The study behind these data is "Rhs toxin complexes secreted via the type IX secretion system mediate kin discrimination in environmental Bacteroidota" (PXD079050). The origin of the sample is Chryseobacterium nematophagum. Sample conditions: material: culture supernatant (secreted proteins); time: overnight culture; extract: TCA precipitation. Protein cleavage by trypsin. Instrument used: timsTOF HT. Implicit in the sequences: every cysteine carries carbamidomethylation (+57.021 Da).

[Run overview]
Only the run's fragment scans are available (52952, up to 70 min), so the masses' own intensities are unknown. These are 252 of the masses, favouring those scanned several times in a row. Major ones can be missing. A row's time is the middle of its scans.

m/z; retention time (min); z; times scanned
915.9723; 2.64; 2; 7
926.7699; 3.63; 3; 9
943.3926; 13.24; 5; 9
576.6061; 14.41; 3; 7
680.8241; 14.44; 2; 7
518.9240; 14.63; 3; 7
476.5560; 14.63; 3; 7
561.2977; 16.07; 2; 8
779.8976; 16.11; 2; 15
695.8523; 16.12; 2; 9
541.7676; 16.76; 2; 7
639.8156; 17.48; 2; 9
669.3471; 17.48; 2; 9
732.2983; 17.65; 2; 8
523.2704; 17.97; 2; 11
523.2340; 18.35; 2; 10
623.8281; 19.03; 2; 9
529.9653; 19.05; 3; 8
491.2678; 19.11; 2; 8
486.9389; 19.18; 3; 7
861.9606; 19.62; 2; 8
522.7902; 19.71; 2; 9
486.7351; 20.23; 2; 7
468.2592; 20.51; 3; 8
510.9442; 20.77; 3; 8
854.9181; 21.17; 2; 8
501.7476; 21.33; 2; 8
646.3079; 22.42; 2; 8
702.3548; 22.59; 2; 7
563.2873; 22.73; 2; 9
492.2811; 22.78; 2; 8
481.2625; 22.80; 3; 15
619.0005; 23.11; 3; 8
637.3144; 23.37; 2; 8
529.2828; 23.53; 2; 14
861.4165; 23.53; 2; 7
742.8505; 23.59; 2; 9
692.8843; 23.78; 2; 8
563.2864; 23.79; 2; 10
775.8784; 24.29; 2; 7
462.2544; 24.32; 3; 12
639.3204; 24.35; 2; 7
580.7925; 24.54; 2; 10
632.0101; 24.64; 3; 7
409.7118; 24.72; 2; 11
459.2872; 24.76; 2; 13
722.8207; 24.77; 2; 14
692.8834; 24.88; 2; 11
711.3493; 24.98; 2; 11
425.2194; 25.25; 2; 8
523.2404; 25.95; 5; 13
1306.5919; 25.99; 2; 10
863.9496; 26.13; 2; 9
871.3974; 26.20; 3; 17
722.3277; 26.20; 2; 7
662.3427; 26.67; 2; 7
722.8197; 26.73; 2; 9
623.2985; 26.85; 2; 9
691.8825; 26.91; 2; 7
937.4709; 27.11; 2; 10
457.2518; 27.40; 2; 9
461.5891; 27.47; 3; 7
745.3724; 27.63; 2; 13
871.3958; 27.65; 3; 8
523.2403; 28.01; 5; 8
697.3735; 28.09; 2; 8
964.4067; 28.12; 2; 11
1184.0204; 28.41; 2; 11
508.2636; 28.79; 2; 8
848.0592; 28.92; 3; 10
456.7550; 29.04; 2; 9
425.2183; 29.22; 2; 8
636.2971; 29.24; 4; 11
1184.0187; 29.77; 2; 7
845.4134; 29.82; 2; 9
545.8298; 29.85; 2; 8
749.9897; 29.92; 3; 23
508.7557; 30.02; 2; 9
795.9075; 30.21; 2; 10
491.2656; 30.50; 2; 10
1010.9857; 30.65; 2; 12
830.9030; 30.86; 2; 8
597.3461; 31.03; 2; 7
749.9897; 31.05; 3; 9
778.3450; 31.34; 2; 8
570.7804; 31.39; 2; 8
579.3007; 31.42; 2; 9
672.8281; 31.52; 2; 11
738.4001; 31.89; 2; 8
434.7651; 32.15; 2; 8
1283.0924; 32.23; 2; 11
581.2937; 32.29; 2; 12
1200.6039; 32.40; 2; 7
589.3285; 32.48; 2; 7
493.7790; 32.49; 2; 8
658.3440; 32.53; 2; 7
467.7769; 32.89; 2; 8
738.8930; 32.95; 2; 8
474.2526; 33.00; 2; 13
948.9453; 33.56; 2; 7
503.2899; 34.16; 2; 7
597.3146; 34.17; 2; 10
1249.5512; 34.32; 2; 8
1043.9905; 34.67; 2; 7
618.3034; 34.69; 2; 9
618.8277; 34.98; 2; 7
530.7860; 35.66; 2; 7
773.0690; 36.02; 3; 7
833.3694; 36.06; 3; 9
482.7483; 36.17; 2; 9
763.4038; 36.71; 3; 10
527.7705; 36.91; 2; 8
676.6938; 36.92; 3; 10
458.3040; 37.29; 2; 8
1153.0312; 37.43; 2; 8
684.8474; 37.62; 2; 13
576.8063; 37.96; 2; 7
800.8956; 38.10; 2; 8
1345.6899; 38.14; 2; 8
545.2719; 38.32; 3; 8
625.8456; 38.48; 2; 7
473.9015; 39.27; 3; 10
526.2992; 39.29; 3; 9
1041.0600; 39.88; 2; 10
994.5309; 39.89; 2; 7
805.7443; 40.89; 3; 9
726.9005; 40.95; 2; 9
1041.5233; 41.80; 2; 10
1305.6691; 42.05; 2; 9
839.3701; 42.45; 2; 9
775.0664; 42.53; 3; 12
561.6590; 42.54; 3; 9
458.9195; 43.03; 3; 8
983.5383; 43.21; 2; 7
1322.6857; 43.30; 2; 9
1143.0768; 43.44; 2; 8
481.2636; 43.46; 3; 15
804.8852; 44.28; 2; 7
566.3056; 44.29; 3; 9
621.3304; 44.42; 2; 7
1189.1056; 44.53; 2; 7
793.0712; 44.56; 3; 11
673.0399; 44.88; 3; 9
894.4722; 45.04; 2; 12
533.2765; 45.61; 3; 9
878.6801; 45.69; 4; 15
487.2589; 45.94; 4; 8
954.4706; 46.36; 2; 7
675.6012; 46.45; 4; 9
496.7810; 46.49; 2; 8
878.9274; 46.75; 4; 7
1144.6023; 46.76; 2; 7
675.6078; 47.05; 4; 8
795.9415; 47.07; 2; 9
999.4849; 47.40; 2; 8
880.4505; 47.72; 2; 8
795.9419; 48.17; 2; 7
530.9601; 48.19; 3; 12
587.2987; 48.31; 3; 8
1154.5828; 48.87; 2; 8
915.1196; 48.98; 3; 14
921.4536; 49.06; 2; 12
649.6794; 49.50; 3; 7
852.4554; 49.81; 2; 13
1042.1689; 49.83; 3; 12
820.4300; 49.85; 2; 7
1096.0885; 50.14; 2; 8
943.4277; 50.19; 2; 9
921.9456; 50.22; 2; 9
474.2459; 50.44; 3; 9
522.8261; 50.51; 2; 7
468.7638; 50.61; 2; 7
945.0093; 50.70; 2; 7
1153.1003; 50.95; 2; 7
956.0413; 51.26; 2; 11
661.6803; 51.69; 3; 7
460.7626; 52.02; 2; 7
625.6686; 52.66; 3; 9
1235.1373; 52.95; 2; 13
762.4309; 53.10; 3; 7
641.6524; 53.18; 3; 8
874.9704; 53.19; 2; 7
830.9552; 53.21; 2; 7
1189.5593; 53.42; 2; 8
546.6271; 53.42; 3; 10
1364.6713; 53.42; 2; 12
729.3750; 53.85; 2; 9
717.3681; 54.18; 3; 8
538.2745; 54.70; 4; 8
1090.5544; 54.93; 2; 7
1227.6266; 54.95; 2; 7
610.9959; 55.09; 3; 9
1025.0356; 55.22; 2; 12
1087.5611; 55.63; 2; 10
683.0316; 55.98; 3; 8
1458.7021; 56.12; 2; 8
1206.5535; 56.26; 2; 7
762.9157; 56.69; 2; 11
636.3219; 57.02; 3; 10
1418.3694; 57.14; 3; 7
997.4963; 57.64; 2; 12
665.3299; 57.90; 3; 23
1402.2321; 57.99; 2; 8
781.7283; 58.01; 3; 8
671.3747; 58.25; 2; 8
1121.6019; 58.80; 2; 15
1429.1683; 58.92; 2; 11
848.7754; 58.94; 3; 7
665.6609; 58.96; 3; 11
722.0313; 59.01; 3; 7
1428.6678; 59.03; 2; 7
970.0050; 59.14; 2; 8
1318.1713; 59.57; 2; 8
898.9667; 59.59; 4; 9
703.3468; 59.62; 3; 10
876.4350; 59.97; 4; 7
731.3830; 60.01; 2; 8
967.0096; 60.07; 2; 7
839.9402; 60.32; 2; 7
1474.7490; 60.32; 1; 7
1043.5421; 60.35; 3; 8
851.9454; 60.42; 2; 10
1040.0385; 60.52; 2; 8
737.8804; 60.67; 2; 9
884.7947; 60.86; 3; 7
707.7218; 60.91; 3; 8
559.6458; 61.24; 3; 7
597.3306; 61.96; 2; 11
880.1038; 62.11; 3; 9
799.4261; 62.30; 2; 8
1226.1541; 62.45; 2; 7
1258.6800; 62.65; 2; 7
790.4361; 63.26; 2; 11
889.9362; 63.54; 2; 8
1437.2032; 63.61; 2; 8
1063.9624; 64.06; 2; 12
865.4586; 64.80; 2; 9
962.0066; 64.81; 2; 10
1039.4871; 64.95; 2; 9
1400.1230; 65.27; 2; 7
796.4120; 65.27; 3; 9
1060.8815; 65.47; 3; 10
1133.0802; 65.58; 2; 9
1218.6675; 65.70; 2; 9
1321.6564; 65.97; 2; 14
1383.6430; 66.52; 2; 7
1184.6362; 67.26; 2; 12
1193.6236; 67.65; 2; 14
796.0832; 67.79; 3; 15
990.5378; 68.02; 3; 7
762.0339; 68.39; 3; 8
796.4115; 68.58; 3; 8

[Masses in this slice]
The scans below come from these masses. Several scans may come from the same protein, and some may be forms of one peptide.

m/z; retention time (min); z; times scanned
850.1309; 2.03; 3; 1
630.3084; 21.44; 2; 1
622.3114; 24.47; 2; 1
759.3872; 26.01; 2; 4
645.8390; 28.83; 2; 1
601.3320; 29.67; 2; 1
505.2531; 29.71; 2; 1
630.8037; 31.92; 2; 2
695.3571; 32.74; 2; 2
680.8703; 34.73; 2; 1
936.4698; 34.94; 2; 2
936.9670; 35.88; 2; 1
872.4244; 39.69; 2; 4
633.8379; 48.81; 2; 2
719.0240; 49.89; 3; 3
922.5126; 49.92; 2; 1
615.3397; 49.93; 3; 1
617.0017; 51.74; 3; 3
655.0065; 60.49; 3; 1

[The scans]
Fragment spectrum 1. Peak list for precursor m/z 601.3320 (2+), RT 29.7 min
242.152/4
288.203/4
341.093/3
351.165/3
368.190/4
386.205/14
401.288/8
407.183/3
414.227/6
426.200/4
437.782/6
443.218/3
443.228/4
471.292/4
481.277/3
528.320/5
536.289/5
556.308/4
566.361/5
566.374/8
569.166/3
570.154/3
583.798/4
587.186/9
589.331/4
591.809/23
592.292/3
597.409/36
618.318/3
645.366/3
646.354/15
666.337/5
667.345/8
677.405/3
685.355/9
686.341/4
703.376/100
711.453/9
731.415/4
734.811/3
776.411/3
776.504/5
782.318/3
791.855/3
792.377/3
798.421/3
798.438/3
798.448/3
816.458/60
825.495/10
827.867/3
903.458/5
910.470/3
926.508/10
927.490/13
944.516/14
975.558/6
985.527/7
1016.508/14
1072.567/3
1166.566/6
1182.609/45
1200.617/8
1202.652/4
Peak annotations: y5+ at 589.331 | y6+ at 646.354 | y7+ at 703.376 | y8+ at 816.458 | y9+ at 944.516 | b4+ at 386.205 | b6+ at 556.308 | y7-H2O+ at 685.355 | y7-NH3+ at 686.341 | y8-H2O+ at 798.448 | y9-H2O+ at 926.508 | y9-NH3+ at 927.490 | b4-H2O+ at 368.190 | b5-H2O+ at 481.277 | internal LQ at 242.152 | internal TNIN at 443.228
Sequences that fit:
1. GSLQIGGTNINK - 0.90
Source protein: Aromatic hydrocarbon degradation protein (D1632_07930, A0A3M7LC37)
Apparently also in the isolation window: QSCNNPVLLR (2+), giving y2+ at 288.203 | y3+ at 401.288 | y5+ at 597.409 | y6+ at 711.453 | y7+ at 825.495 | y8+ at 985.527

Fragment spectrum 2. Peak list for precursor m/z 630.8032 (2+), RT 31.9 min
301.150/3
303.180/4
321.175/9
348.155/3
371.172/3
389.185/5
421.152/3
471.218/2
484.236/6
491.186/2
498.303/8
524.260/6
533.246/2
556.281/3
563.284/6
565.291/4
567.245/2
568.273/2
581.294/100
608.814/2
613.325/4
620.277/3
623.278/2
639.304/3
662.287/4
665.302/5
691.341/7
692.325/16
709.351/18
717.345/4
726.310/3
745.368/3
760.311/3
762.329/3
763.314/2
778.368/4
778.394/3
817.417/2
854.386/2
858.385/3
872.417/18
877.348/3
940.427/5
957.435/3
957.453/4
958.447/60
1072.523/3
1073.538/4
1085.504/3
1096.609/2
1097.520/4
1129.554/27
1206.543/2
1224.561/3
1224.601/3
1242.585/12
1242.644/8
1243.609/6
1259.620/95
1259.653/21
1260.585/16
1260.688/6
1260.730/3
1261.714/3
Peak annotations: y3+ at 321.175 | y4+ at 484.236 | y5+ at 581.294 | y6+ at 709.351 | y7+ at 872.417 | y9+ at 1072.523 | y10+ at 1129.554 | y10++ at 565.291 | b4+ at 389.185 | b8+ at 940.427 | y5-H2O+ at 563.284 | y6-H2O+ at 691.341 | y6-NH3+ at 692.325 | y8-H2O++ at 471.218 | y10-H2O++ at 556.281 | b4-H2O+ at 371.172 | b6-H2O+ at 662.287 | precursor+ at 1260.585 | internal PYS at 348.155
Sequences that fit:
1. MGLSYQPYSSK - 0.99
Source protein: Aromatic hydrocarbon degradation protein (D1632_07930, A0A3M7LC37)

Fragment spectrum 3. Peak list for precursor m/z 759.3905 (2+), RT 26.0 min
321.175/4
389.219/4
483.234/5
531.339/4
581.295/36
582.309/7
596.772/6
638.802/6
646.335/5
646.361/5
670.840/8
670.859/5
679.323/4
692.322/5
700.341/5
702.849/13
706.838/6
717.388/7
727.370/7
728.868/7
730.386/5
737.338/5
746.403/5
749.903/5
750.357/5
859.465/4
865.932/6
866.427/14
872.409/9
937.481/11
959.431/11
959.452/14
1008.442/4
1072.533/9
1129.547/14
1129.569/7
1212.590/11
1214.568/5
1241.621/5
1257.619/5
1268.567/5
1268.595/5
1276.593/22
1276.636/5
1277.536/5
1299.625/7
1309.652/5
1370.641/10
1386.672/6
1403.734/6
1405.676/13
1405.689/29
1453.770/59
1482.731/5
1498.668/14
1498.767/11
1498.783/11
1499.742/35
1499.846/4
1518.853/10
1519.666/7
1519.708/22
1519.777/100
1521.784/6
Relative to scan 2, this peptide measures about 257.17 Da heavier. Shared peaks include that scan's y3+, y5+, y7+, y9+ and y10+. Moved by the same mass: scan 2's b4+ to 646.361 (b6+ here).
Peak annotations: y3+ at 321.175 | y5+ at 581.295 | y7+ at 872.409 | y8+ at 959.452 | y9+ at 1072.533 | y10+ at 1129.547 | y11+ at 1276.593 | y11++ at 638.802 | y12++ at 702.849 | b3+ at 389.219 | b6+ at 646.361 | b8+ at 937.481 | y6-NH3+ at 692.322 | y11-CH4SO+ at 1212.590 | y12-H2O+ at 1386.672
Sequences that fit:
1. IKM(+15.99)GLSYQPYSSK - 0.99
Source protein: Aromatic hydrocarbon degradation protein (D1632_07930, A0A3M7LC37)

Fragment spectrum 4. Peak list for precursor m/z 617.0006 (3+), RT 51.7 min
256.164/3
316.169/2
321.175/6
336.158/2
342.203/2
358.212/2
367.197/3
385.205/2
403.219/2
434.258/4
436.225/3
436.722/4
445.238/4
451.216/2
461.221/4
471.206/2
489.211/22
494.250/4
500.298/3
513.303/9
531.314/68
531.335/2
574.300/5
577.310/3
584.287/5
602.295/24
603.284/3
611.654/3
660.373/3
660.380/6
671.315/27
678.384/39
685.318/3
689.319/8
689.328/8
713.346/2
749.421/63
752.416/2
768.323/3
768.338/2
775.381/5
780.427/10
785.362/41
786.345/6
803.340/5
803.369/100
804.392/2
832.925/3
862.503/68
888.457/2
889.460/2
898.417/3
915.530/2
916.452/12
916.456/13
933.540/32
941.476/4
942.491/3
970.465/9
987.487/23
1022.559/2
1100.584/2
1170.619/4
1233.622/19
Peak annotations: y3+ at 321.175 | y4+ at 434.258 | y5+ at 531.314 | y6+ at 678.384 | y7+ at 749.421 | y8+ at 862.503 | y9+ at 933.540 | b4+ at 489.211 | b5+ at 602.295 | b6+ at 689.328 | b7+ at 803.369 | b8+ at 916.452 | b9+ at 987.487 | b9++ at 494.250 | b10+ at 1100.584 | y5-H2O+ at 513.303 | y6-H2O+ at 660.373 | y9-H2O+ at 915.530 | b5-H2O+ at 584.287 | b6-H2O+ at 671.315 | b6-H2O++ at 336.158 | b7-H2O+ at 785.362 | b7-NH3+ at 786.345 | b9-NH3+ at 970.465 | b11-H2O++ at 577.310 | a5+ at 574.300 | a8+ at 888.457 | internal ALA at 256.164 | internal FPI at 358.212 | internal PISS at 385.205
Sequences that fit:
1. HSTYLSNIALAFPISSK - 0.99
Source protein: Aromatic hydrocarbon degradation protein (D1632_07930, A0A3M7LC37)

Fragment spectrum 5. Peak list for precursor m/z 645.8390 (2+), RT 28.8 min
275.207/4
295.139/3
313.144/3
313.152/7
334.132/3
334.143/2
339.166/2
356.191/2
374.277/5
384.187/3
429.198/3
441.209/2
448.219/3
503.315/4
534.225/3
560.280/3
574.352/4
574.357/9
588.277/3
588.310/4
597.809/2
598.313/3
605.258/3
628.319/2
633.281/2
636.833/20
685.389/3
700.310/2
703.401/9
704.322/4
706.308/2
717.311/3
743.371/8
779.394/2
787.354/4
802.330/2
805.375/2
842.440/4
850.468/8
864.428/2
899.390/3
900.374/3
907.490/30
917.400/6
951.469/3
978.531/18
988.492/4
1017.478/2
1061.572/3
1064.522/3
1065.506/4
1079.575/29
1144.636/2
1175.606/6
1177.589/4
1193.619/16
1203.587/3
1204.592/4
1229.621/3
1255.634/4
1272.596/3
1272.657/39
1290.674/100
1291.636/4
Peak annotations: y2+ at 275.207 | y3+ at 374.277 | y4+ at 503.315 | y5+ at 574.357 | y6+ at 703.401 | y7+ at 850.468 | y8+ at 907.490 | y9+ at 978.531 | y10+ at 1079.575 | y11+ at 1193.619 | b3+ at 313.152 | b4+ at 384.187 | b5+ at 441.209 | b6+ at 588.277 | b7+ at 717.311 | b9+ at 917.400 | y6-H2O+ at 685.389 | y10-H2O+ at 1061.572 | y11-H2O+ at 1175.606 | y11-H2O++ at 588.310 | b3-H2O+ at 295.139 | b9-H2O+ at 899.390 | b9-NH3+ at 900.374 | a4+ at 356.191 | a6+ at 560.280 | precursor-H2O++ at 636.833 | precursor+ at 1290.674 | internal EAEV at 429.198
Sequences that fit:
1. PNTAGFEAEVKK - 0.99
Source protein: M penetrans family 1 protein (D1631_02170, A0A3M7TBQ2)

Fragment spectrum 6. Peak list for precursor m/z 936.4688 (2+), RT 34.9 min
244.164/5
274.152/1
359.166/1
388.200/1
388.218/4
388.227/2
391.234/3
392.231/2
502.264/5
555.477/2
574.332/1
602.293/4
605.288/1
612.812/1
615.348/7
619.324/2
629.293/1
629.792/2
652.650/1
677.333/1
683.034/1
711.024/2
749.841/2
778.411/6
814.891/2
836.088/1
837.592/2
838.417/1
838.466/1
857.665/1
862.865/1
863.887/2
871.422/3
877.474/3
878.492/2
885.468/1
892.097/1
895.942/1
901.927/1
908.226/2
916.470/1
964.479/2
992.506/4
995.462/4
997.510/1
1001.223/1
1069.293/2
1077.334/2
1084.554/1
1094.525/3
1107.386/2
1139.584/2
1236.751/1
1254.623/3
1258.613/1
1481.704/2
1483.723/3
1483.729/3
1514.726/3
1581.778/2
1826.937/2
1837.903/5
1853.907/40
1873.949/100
Peak annotations: y2+ at 244.164 | y4+ at 388.218 | y5+ at 502.264 | y6+ at 615.348 | y7+ at 778.411 | y8+ at 877.474 | y9+ at 992.506 | y10+ at 1139.584 | y13+ at 1481.704 | b3+ at 391.234 | b5+ at 619.324 | b8+ at 995.462 | b9+ at 1094.525 | b10++ at 629.293 | b14++ at 814.891 | b2-H2O+ at 274.152 | b5-NH3+ at 602.293 | b11-NH3++ at 677.333
Sequences that fit:
1. KYVNNNFDVYINGSPK - 0.99
Source protein: M penetrans family 1 protein (D1631_02170, A0A3M7TBQ2)

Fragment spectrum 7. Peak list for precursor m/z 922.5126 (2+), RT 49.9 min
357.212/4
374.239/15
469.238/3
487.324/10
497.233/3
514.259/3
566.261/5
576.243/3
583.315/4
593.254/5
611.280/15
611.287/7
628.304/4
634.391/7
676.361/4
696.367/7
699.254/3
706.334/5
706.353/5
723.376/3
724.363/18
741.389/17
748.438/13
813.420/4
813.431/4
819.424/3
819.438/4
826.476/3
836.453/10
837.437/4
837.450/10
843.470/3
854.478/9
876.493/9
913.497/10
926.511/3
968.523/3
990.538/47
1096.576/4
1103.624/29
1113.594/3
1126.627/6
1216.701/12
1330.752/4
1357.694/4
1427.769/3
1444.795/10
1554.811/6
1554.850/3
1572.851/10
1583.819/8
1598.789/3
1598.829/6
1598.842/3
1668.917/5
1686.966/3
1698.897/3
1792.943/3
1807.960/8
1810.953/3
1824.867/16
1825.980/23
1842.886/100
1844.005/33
Peak annotations: y3+ at 374.239 | y4+ at 487.324 | y5+ at 634.391 | y6+ at 748.438 | y7+ at 876.493 | y8+ at 990.538 | y9+ at 1103.624 | y10+ at 1216.701 | y11+ at 1330.752 | y12+ at 1444.795 | y13+ at 1572.851 | y14++ at 843.470 | b5+ at 514.259 | b6+ at 628.304 | b7+ at 741.389 | b8+ at 854.478 | b9+ at 968.523 | b10+ at 1096.576 | b12+ at 1357.694 | y3-NH3+ at 357.212 | y12-NH3+ at 1427.769 | y14-NH3+ at 1668.917 | b5-NH3+ at 497.233 | b6-NH3+ at 611.280 | b7-H2O+ at 723.376 | b7-NH3+ at 724.363 | b8-H2O+ at 836.453 | b8-NH3+ at 837.450 | a8+ at 826.476 | precursor-H2O++ at 913.497 | precursor+ at 1844.005
Sequences that fit:
1. GTLQNNLINQNFINLK - 0.99
Source protein: Aromatic hydrocarbon degradation protein (D1632_07930, A0A3M7LC37)

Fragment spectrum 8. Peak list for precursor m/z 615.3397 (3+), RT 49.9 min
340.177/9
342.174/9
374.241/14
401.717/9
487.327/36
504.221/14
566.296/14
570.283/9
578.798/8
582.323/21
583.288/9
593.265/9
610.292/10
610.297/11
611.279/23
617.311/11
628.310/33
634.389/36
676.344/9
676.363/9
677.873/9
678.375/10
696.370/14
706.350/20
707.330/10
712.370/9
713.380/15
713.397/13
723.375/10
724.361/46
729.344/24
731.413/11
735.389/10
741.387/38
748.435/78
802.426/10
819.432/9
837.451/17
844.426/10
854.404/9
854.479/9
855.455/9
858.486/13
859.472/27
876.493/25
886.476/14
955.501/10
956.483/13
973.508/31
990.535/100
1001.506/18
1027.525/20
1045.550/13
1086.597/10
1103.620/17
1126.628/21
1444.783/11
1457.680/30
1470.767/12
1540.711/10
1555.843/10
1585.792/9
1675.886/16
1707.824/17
The same neutral mass as scan 7, at another charge and at about the same time. The peaks in common include that scan's y3+, y4+, y5+, y6+, y7+, y8+, y9+ and y12+.
Peak annotations: y3+ at 374.241 | y4+ at 487.327 | y5+ at 634.389 | y6+ at 748.435 | y7+ at 876.493 | y8+ at 990.535 | y9+ at 1103.620 | y12+ at 1444.783 | b6+ at 628.310 | b7+ at 741.387 | b8+ at 854.479 | b13+ at 1470.767 | y6-NH3+ at 731.413 | y7-NH3+ at 859.472 | y8-NH3+ at 973.508 | y9-NH3+ at 1086.597 | y13-NH3+ at 1555.843 | b6-H2O+ at 610.297 | b6-NH3+ at 611.279 | b7-H2O+ at 723.375 | b7-NH3+ at 724.361 | b8-NH3+ at 837.451 | a7+ at 713.397 | internal NNL at 342.174 | internal NQNF at 504.221
Sequences that fit:
1. GTLQNNLINQNFINLK - 0.99
Source protein: Aromatic hydrocarbon degradation protein (D1632_07930, A0A3M7LC37)

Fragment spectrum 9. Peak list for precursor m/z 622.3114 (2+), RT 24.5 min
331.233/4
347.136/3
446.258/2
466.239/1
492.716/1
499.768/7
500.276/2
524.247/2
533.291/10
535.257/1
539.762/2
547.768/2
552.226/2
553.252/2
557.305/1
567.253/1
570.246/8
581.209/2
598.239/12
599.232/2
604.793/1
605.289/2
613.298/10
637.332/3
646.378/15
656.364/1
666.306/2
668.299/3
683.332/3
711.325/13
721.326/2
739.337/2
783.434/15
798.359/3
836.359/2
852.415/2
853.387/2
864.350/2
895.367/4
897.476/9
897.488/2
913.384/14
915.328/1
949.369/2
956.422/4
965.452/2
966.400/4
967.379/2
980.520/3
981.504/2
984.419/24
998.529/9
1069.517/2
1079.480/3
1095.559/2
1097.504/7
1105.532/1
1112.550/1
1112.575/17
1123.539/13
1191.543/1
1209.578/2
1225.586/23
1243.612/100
Peak annotations: y3+ at 331.233 | y4+ at 446.258 | y5+ at 533.291 | y6+ at 646.378 | y7+ at 783.434 | y8+ at 897.476 | y9+ at 998.529 | y9++ at 499.768 | y10+ at 1112.575 | b3+ at 347.136 | b5+ at 598.239 | b6+ at 711.325 | b7+ at 798.359 | b8+ at 913.384 | b9+ at 984.419 | b9++ at 492.716 | b10+ at 1097.504 | y9-H2O+ at 980.520 | y9-NH3+ at 981.504 | y10-NH3+ at 1095.559 | b5-NH3+ at 581.209 | b8-H2O+ at 895.367 | b9-H2O+ at 966.400 | b9-NH3+ at 967.379 | b10-H2O+ at 1079.480 | a5+ at 570.246 | a6+ at 683.332 | a9+ at 956.422 | precursor-H2O++ at 613.298 | precursor+ at 1243.612 | internal TNHI at 466.239
Sequences that fit:
1. MNTNHISDAIK - 0.99
Source protein: M penetrans family 1 protein (D1631_02170, A0A3M7TBQ2)

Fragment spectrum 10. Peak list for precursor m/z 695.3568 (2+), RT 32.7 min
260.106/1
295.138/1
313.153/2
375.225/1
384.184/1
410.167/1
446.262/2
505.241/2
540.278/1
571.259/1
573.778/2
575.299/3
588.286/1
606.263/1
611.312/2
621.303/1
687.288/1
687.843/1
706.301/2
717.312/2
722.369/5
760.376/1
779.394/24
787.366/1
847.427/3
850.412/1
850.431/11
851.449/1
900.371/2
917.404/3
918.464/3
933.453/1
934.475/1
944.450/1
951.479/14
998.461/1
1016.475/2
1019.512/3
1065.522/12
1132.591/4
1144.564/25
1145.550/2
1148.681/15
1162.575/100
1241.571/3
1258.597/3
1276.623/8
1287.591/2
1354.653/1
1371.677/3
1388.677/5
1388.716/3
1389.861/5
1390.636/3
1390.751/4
Peak annotations: y3+ at 375.225 | y4+ at 446.262 | y5+ at 575.299 | y6+ at 722.369 | y7+ at 779.394 | y8+ at 850.431 | y9+ at 951.479 | y10+ at 1065.522 | y11+ at 1162.575 | y12+ at 1276.623 | b5+ at 540.278 | b6+ at 611.312 | b9+ at 944.450 | y11-H2O+ at 1144.564 | y11-NH3+ at 1145.550 | y12-H2O+ at 1258.597 | b10-NH3+ at 998.461 | internal PNT-H2O at 295.138 | internal PNT at 313.153
Sequences that fit:
1. INPNTAGFEAEVK - 0.99
Source protein: M penetrans family 1 protein (D1631_02170, A0A3M7TBQ2)
Apparently also in the isolation window: CVLTANQLTDTR (2+), giving b2+ at 260.106 | y7+ at 847.427 | y8+ at 918.464 | y9+ at 1019.512 | y10+ at 1132.591

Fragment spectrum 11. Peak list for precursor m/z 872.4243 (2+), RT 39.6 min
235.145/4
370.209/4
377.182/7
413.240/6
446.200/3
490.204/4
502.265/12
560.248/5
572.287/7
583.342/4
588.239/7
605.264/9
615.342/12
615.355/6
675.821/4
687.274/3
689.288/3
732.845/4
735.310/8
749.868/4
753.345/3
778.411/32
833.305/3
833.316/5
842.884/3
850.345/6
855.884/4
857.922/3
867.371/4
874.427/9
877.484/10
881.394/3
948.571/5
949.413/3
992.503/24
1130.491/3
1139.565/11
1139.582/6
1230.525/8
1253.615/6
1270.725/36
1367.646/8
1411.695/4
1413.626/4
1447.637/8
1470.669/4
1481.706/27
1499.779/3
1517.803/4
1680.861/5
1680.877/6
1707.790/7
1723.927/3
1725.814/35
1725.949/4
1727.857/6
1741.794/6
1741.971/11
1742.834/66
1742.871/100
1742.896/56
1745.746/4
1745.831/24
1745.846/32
Against scan 6, the neutral mass is about 128.09 Da lighter. The peaks in common include that scan's y5+, y6+, y7+, y8+, y9+, y10+ and y13+. Shifted by that mass: scan 6's b8+ to 867.371 (b7+ here).
Peak annotations: y5+ at 502.265 | y6+ at 615.342 | y7+ at 778.411 | y8+ at 877.484 | y9+ at 992.503 | y10+ at 1139.565 | y11+ at 1253.615 | y12+ at 1367.646 | y13+ at 1481.706 | b3+ at 377.182 | b5+ at 605.264 | b7+ at 867.371 | b12+ at 1413.626 | y4-H2O+ at 370.209 | y12-NH3++ at 675.821 | y13-NH3++ at 732.845 | b5-NH3+ at 588.239 | b6-NH3+ at 735.310 | b7-NH3+ at 850.345 | b8-NH3+ at 949.413 | a2+ at 235.145 | internal NNNF at 490.204
Sequences that fit:
1. YVNNNFDVYINGSPK - 0.99
Source protein: M penetrans family 1 protein (D1631_02170, A0A3M7TBQ2)

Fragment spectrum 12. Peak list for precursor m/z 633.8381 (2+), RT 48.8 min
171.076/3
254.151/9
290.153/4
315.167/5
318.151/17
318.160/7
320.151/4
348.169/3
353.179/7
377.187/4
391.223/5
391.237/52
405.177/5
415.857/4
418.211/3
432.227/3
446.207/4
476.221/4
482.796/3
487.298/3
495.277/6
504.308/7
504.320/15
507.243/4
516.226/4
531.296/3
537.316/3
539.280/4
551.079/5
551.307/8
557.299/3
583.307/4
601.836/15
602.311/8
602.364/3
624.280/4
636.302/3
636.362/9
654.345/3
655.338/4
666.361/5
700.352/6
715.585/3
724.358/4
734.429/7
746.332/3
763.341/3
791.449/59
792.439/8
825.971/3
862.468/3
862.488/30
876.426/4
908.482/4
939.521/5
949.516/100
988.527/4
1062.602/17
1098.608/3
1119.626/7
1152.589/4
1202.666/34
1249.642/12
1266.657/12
Peak annotations: y3+ at 391.237 | y4+ at 504.320 | y6+ at 734.429 | y7+ at 791.449 | y8+ at 862.488 | y9+ at 949.516 | y10+ at 1062.602 | y11+ at 1119.626 | b3+ at 318.151 | b4+ at 405.177 | b5+ at 476.221 | b8+ at 763.341 | b9+ at 876.426 | y4-NH3+ at 487.298 | y11-H2O++ at 551.307 | b3-CH4SO+ at 254.151 | a3+ at 290.153 | a4+ at 377.187 | precursor-CH4SO++ at 601.836 | precursor+ at 1266.657 | internal SAGV at 315.167
Sequences that fit:
1. M(+15.99)GISAGVMLPFK - 0.99
Source protein: Aromatic hydrocarbon degradation protein (D1632_07930, A0A3M7LC37)

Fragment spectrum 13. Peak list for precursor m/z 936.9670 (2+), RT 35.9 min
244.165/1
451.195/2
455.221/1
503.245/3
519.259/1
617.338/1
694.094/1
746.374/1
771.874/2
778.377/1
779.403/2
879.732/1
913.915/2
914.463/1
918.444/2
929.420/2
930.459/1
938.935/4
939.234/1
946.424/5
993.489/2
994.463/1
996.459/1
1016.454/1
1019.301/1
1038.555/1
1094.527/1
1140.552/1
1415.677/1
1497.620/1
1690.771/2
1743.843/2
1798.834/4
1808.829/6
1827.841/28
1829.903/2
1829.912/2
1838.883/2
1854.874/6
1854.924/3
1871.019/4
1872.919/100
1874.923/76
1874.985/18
Relative to scan 6, this peptide measures about 1.00 Da heavier. Shared peaks include scan 6's b9+ and y2+. Shifted by that mass: scan 6's y7+ to 779.403, y9+ to 993.489.
Peak annotations: y2+ at 244.165 | y5+ at 503.245 | y7+ at 779.403 | y9+ at 993.489 | y10+ at 1140.552 | b9+ at 1094.527 | b13++ at 771.874 | precursor+ at 1872.919
Sequences that fit:
1. KYVNNNFDVYIN(+0.98)GSPK - 0.60
Source protein: M penetrans family 1 protein (D1631_02170, A0A3M7TBQ2), if the peptide is right

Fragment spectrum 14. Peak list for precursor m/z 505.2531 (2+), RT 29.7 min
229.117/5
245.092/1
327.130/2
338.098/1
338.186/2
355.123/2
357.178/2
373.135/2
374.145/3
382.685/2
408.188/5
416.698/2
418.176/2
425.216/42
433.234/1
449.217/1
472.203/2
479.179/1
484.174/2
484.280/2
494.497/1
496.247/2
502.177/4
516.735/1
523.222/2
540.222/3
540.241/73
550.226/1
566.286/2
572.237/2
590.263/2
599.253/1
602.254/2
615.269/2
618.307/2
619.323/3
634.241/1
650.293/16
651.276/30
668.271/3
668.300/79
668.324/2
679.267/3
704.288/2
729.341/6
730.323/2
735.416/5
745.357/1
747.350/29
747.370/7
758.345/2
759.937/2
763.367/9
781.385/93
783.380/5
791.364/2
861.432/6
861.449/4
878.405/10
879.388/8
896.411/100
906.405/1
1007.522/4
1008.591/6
Peak annotations: y2+ at 338.186 | y3+ at 425.216 | y4+ at 540.241 | y5+ at 668.300 | y6+ at 781.385 | y7+ at 896.411 | b2+ at 229.117 | y3-NH3+ at 408.188 | y5-H2O+ at 650.293 | y5-NH3+ at 651.276 | y6-H2O+ at 763.367 | y6-NH3++ at 382.685 | y7-H2O+ at 878.405 | y7-NH3+ at 879.388 | precursor-H2O++ at 496.247 | internal DLQ at 357.178 | internal DLQD at 472.203
Sequences that fit:
1. LDLQDSYR - 0.99
Source protein: Aromatic hydrocarbon degradation protein (D1632_07930, A0A3M7LC37)

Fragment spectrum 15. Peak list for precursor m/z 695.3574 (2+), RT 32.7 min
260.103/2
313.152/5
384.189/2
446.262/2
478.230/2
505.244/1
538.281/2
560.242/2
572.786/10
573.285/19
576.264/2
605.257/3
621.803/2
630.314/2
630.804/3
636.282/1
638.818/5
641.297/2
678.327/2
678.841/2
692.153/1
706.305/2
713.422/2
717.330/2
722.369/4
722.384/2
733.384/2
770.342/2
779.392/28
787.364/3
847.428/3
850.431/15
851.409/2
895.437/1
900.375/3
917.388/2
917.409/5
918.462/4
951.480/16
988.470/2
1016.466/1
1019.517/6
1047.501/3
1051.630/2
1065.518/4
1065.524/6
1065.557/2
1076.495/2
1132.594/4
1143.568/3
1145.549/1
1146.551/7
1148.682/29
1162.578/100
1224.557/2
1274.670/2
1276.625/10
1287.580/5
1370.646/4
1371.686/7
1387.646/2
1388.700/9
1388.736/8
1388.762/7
The same precursor as scan 10 and at about the same time. Shared peaks include that scan's y4+, y6+, y7+, y8+, y9+, y10+, y11+ and y12+.
Peak annotations: y4+ at 446.262 | y6+ at 722.369 | y7+ at 779.392 | y8+ at 850.431 | y9+ at 951.480 | y10+ at 1065.518 | y11+ at 1162.578 | y12+ at 1276.625 | y12++ at 638.818 | y10-H2O+ at 1047.501 | y11-NH3+ at 1145.549 | y11-H2O++ at 572.786 | y11-NH3++ at 573.285 | internal PNT at 313.152 | internal PNTA at 384.189
Sequences that fit:
1. INPNTAGFEAEVK - 0.99
Source protein: M penetrans family 1 protein (D1631_02170, A0A3M7TBQ2)
Apparently also in the isolation window: CVLTANQLTDTR (2+), giving y6+ at 733.384 | y7+ at 847.428 | y8+ at 918.462 | y9+ at 1019.517 | y10+ at 1132.594

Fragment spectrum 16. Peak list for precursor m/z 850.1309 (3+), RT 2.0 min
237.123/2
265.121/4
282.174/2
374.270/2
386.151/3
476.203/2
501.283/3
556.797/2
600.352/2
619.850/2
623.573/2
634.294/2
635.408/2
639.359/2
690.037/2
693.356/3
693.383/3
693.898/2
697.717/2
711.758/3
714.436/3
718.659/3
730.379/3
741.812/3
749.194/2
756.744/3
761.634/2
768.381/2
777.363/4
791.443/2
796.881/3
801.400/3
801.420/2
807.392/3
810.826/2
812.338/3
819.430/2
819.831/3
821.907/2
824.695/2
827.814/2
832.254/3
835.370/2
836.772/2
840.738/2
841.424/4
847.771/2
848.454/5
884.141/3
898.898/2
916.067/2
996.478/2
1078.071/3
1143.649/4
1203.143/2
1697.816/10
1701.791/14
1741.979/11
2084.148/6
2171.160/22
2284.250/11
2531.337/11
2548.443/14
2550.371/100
Peak annotations: y10++ at 600.352 | y12++ at 693.383 | y15+ at 1741.979 | y18+ at 2084.148 | y19+ at 2171.160 | y20+ at 2284.250 | b2+ at 265.121 | b7+ at 807.392 | b14-NH3++ at 801.420 | a2+ at 237.123
Sequences that fit:
1. TYISENVKVEGELRSEVQLNIK - 0.90
Source protein: Small ribosomal subunit protein uS13 (rpsM, A0A3M7LHV1)

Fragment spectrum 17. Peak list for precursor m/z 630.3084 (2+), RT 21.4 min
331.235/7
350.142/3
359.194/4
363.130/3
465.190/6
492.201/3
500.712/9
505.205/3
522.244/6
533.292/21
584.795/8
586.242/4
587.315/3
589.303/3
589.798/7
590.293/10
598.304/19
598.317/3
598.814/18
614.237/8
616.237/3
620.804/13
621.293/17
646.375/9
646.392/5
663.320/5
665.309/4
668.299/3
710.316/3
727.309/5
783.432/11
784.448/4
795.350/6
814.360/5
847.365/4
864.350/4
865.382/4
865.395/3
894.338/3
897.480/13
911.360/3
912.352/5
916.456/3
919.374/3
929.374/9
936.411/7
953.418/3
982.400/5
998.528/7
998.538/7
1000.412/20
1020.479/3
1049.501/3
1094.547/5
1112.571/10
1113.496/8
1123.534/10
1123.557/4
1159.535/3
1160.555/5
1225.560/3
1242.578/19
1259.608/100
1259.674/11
Against scan 9, this peptide measures about 15.99 Da heavier. Shared peaks include scan 9's y3+, y5+, y6+, y7+, y8+, y9+ and y10+. Shifted by that mass: that scan's b3+ to 363.130, b5+ to 614.237, b6+ to 727.309, b7+ to 814.360, b8+ to 929.374.
Peak annotations: y3+ at 331.235 | y5+ at 533.292 | y6+ at 646.375 | y7+ at 783.432 | y8+ at 897.480 | y9+ at 998.528 | y10+ at 1112.571 | b3+ at 363.130 | b5+ at 614.237 | b6+ at 727.309 | b7+ at 814.360 | b8+ at 929.374 | b8++ at 465.190 | b9+ at 1000.412 | b9++ at 500.712 | b10+ at 1113.496 | y10-H2O+ at 1094.547 | b6-CH4SO+ at 663.320 | b8-CH4SO+ at 865.382 | b8-H2O+ at 911.360 | b8-NH3+ at 912.352 | b9-CH4SO+ at 936.411 | b9-H2O+ at 982.400 | b9-NH3++ at 492.201 | b10-CH4SO+ at 1049.501 | a5+ at 586.242 | precursor-CH4SO++ at 598.304 | precursor-H2O++ at 621.293 | precursor+ at 1259.608
Sequences that fit:
1. M(+15.99)NTNHISDAIK - 0.99
Source protein: M penetrans family 1 protein (D1631_02170, A0A3M7TBQ2)

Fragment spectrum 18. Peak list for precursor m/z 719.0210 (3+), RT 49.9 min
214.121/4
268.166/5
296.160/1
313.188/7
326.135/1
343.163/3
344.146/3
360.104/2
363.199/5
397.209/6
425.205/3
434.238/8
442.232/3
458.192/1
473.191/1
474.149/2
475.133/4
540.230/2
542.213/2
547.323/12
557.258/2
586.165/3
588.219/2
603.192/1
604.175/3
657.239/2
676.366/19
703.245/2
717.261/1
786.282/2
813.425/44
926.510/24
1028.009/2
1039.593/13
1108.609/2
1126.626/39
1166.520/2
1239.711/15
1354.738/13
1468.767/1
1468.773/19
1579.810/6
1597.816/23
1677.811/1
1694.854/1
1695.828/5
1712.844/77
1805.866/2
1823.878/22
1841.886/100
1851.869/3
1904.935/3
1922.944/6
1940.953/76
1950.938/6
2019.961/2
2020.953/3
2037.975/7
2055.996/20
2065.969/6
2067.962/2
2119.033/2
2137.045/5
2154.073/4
Peak annotations: nothing assigned
Sequences that fit: unidentified

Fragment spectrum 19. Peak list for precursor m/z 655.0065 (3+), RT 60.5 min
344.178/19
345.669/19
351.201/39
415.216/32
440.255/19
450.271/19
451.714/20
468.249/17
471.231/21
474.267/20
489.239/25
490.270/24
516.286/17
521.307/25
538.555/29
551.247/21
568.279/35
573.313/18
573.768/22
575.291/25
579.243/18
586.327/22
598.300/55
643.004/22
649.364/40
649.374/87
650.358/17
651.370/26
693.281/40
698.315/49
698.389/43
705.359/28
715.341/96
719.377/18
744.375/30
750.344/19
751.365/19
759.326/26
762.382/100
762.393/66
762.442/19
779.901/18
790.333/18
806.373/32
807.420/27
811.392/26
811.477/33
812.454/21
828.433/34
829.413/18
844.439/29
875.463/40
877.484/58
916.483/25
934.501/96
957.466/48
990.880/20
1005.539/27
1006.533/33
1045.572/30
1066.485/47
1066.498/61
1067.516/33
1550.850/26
Peak annotations: nothing assigned
Sequences that fit: none found

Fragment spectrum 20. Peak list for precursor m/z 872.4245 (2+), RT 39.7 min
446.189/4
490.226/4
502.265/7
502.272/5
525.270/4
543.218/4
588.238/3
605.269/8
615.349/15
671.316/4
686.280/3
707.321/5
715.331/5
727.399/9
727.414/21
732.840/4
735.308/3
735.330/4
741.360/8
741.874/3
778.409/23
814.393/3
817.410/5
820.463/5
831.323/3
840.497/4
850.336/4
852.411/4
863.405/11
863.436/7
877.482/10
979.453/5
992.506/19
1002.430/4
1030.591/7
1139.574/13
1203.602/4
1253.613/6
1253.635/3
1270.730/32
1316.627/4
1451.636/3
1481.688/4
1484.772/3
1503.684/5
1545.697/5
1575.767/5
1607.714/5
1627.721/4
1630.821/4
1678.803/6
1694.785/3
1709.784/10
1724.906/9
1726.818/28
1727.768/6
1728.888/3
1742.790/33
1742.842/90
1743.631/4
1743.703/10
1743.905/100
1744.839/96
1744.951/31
The same precursor as scan 11 and at about the same time. The peaks in common include that scan's y5+, y6+, y7+, y8+, y9+, y10+, y11+ and y13+.
Peak annotations: y5+ at 502.265 | y6+ at 615.349 | y7+ at 778.409 | y8+ at 877.482 | y9+ at 992.506 | y10+ at 1139.574 | y11+ at 1253.613 | y13+ at 1481.688 | y13++ at 741.360 | b5+ at 605.269 | y13-NH3++ at 732.840 | b5-NH3+ at 588.238 | b6-NH3+ at 735.308 | b7-NH3+ at 850.336 | precursor-H2O++ at 863.405
Sequences that fit:
1. YVNNNFDVYINGSPK - 0.99
Source protein: M penetrans family 1 protein (D1631_02170, A0A3M7TBQ2)

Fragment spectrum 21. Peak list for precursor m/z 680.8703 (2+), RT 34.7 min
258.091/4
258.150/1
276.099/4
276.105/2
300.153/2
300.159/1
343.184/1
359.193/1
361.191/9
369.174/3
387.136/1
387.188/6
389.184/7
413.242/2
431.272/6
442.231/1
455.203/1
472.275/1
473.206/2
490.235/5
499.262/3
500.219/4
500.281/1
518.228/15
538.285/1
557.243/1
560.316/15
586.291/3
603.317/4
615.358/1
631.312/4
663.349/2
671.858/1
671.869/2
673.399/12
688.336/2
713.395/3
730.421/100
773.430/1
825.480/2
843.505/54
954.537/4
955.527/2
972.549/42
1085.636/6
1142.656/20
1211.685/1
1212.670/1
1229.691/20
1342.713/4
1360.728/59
Peak annotations: y4+ at 431.272 | y5+ at 560.316 | y6+ at 673.399 | y7+ at 730.421 | y8+ at 843.505 | y9+ at 972.549 | y10+ at 1085.636 | y11+ at 1142.656 | y12+ at 1229.691 | b3+ at 276.099 | b4+ at 389.184 | b5+ at 518.228 | b6+ at 631.312 | b7+ at 688.336 | y7-NH3+ at 713.395 | y9-H2O+ at 954.537 | y9-NH3+ at 955.527 | y12-H2O+ at 1211.685 | y12-NH3+ at 1212.670 | b3-H2O+ at 258.091 | b5-H2O+ at 500.219 | a4+ at 361.191 | a5+ at 490.235 | a6+ at 603.317 | precursor-H2O++ at 671.858 | precursor+ at 1360.728 | internal GLE at 300.153 | internal SGLE at 387.188 | internal GLEI at 413.242
Sequences that fit:
1. MSGLEIGIEAGKR - 0.99
Source protein: Aromatic hydrocarbon degradation protein (D1632_07930, A0A3M7LC37)

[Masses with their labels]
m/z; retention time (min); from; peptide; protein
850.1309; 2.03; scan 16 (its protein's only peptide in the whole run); TYISENVKVEGELRSEVQLNIK; rpsM (rests on one peptide)
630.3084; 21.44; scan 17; M(+15.99)NTNHISDAIK; M penetrans family 1 protein (A0A3M7TBQ2)
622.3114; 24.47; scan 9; MNTNHISDAIK; M penetrans family 1 protein (A0A3M7TBQ2)
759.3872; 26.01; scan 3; IKM(+15.99)GLSYQPYSSK; Aromatic hydrocarbon degradation protein (A0A3M7LC37)
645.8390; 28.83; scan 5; PNTAGFEAEVKK; M penetrans family 1 protein (A0A3M7TBQ2)
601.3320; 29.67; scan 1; GSLQIGGTNINK; Aromatic hydrocarbon degradation protein (A0A3M7LC37)
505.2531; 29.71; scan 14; LDLQDSYR; Aromatic hydrocarbon degradation protein (A0A3M7LC37)
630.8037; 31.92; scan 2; MGLSYQPYSSK; Aromatic hydrocarbon degradation protein (A0A3M7LC37)
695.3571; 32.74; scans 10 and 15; INPNTAGFEAEVK; M penetrans family 1 protein (A0A3M7TBQ2)
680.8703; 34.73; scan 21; MSGLEIGIEAGKR; Aromatic hydrocarbon degradation protein (A0A3M7LC37)
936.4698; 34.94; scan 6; KYVNNNFDVYINGSPK; M penetrans family 1 protein (A0A3M7TBQ2)
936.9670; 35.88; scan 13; KYVNNNFDVYIN(+0.98)GSPK (uncertain); M penetrans family 1 protein (A0A3M7TBQ2), if the peptide is right
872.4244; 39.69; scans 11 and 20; YVNNNFDVYINGSPK; M penetrans family 1 protein (A0A3M7TBQ2)
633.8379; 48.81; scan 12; M(+15.99)GISAGVMLPFK; Aromatic hydrocarbon degradation protein (A0A3M7LC37)
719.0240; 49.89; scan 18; unlabelled; -
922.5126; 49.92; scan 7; GTLQNNLINQNFINLK; Aromatic hydrocarbon degradation protein (A0A3M7LC37)
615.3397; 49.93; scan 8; GTLQNNLINQNFINLK; Aromatic hydrocarbon degradation protein (A0A3M7LC37)
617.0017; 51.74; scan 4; HSTYLSNIALAFPISSK; Aromatic hydrocarbon degradation protein (A0A3M7LC37)
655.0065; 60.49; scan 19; unlabelled; -

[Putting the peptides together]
- Scans 1, 2, 3, 4, 7, 8, 12, 14 and 21: 8 peptides of Aromatic hydrocarbon degradation protein (D1632_07930, A0A3M7LC37). These scans cover residues 99-128, 315-322, 354-377 and 384-412 of its 428 residues.
- Scans 5, 6, 9, 10, 11, 15, 17 and 20: 5 peptides of M penetrans family 1 protein (D1631_02170, A0A3M7TBQ2). These scans cover residues 54-93 of its 164 residues. Scan 13 may belong here too.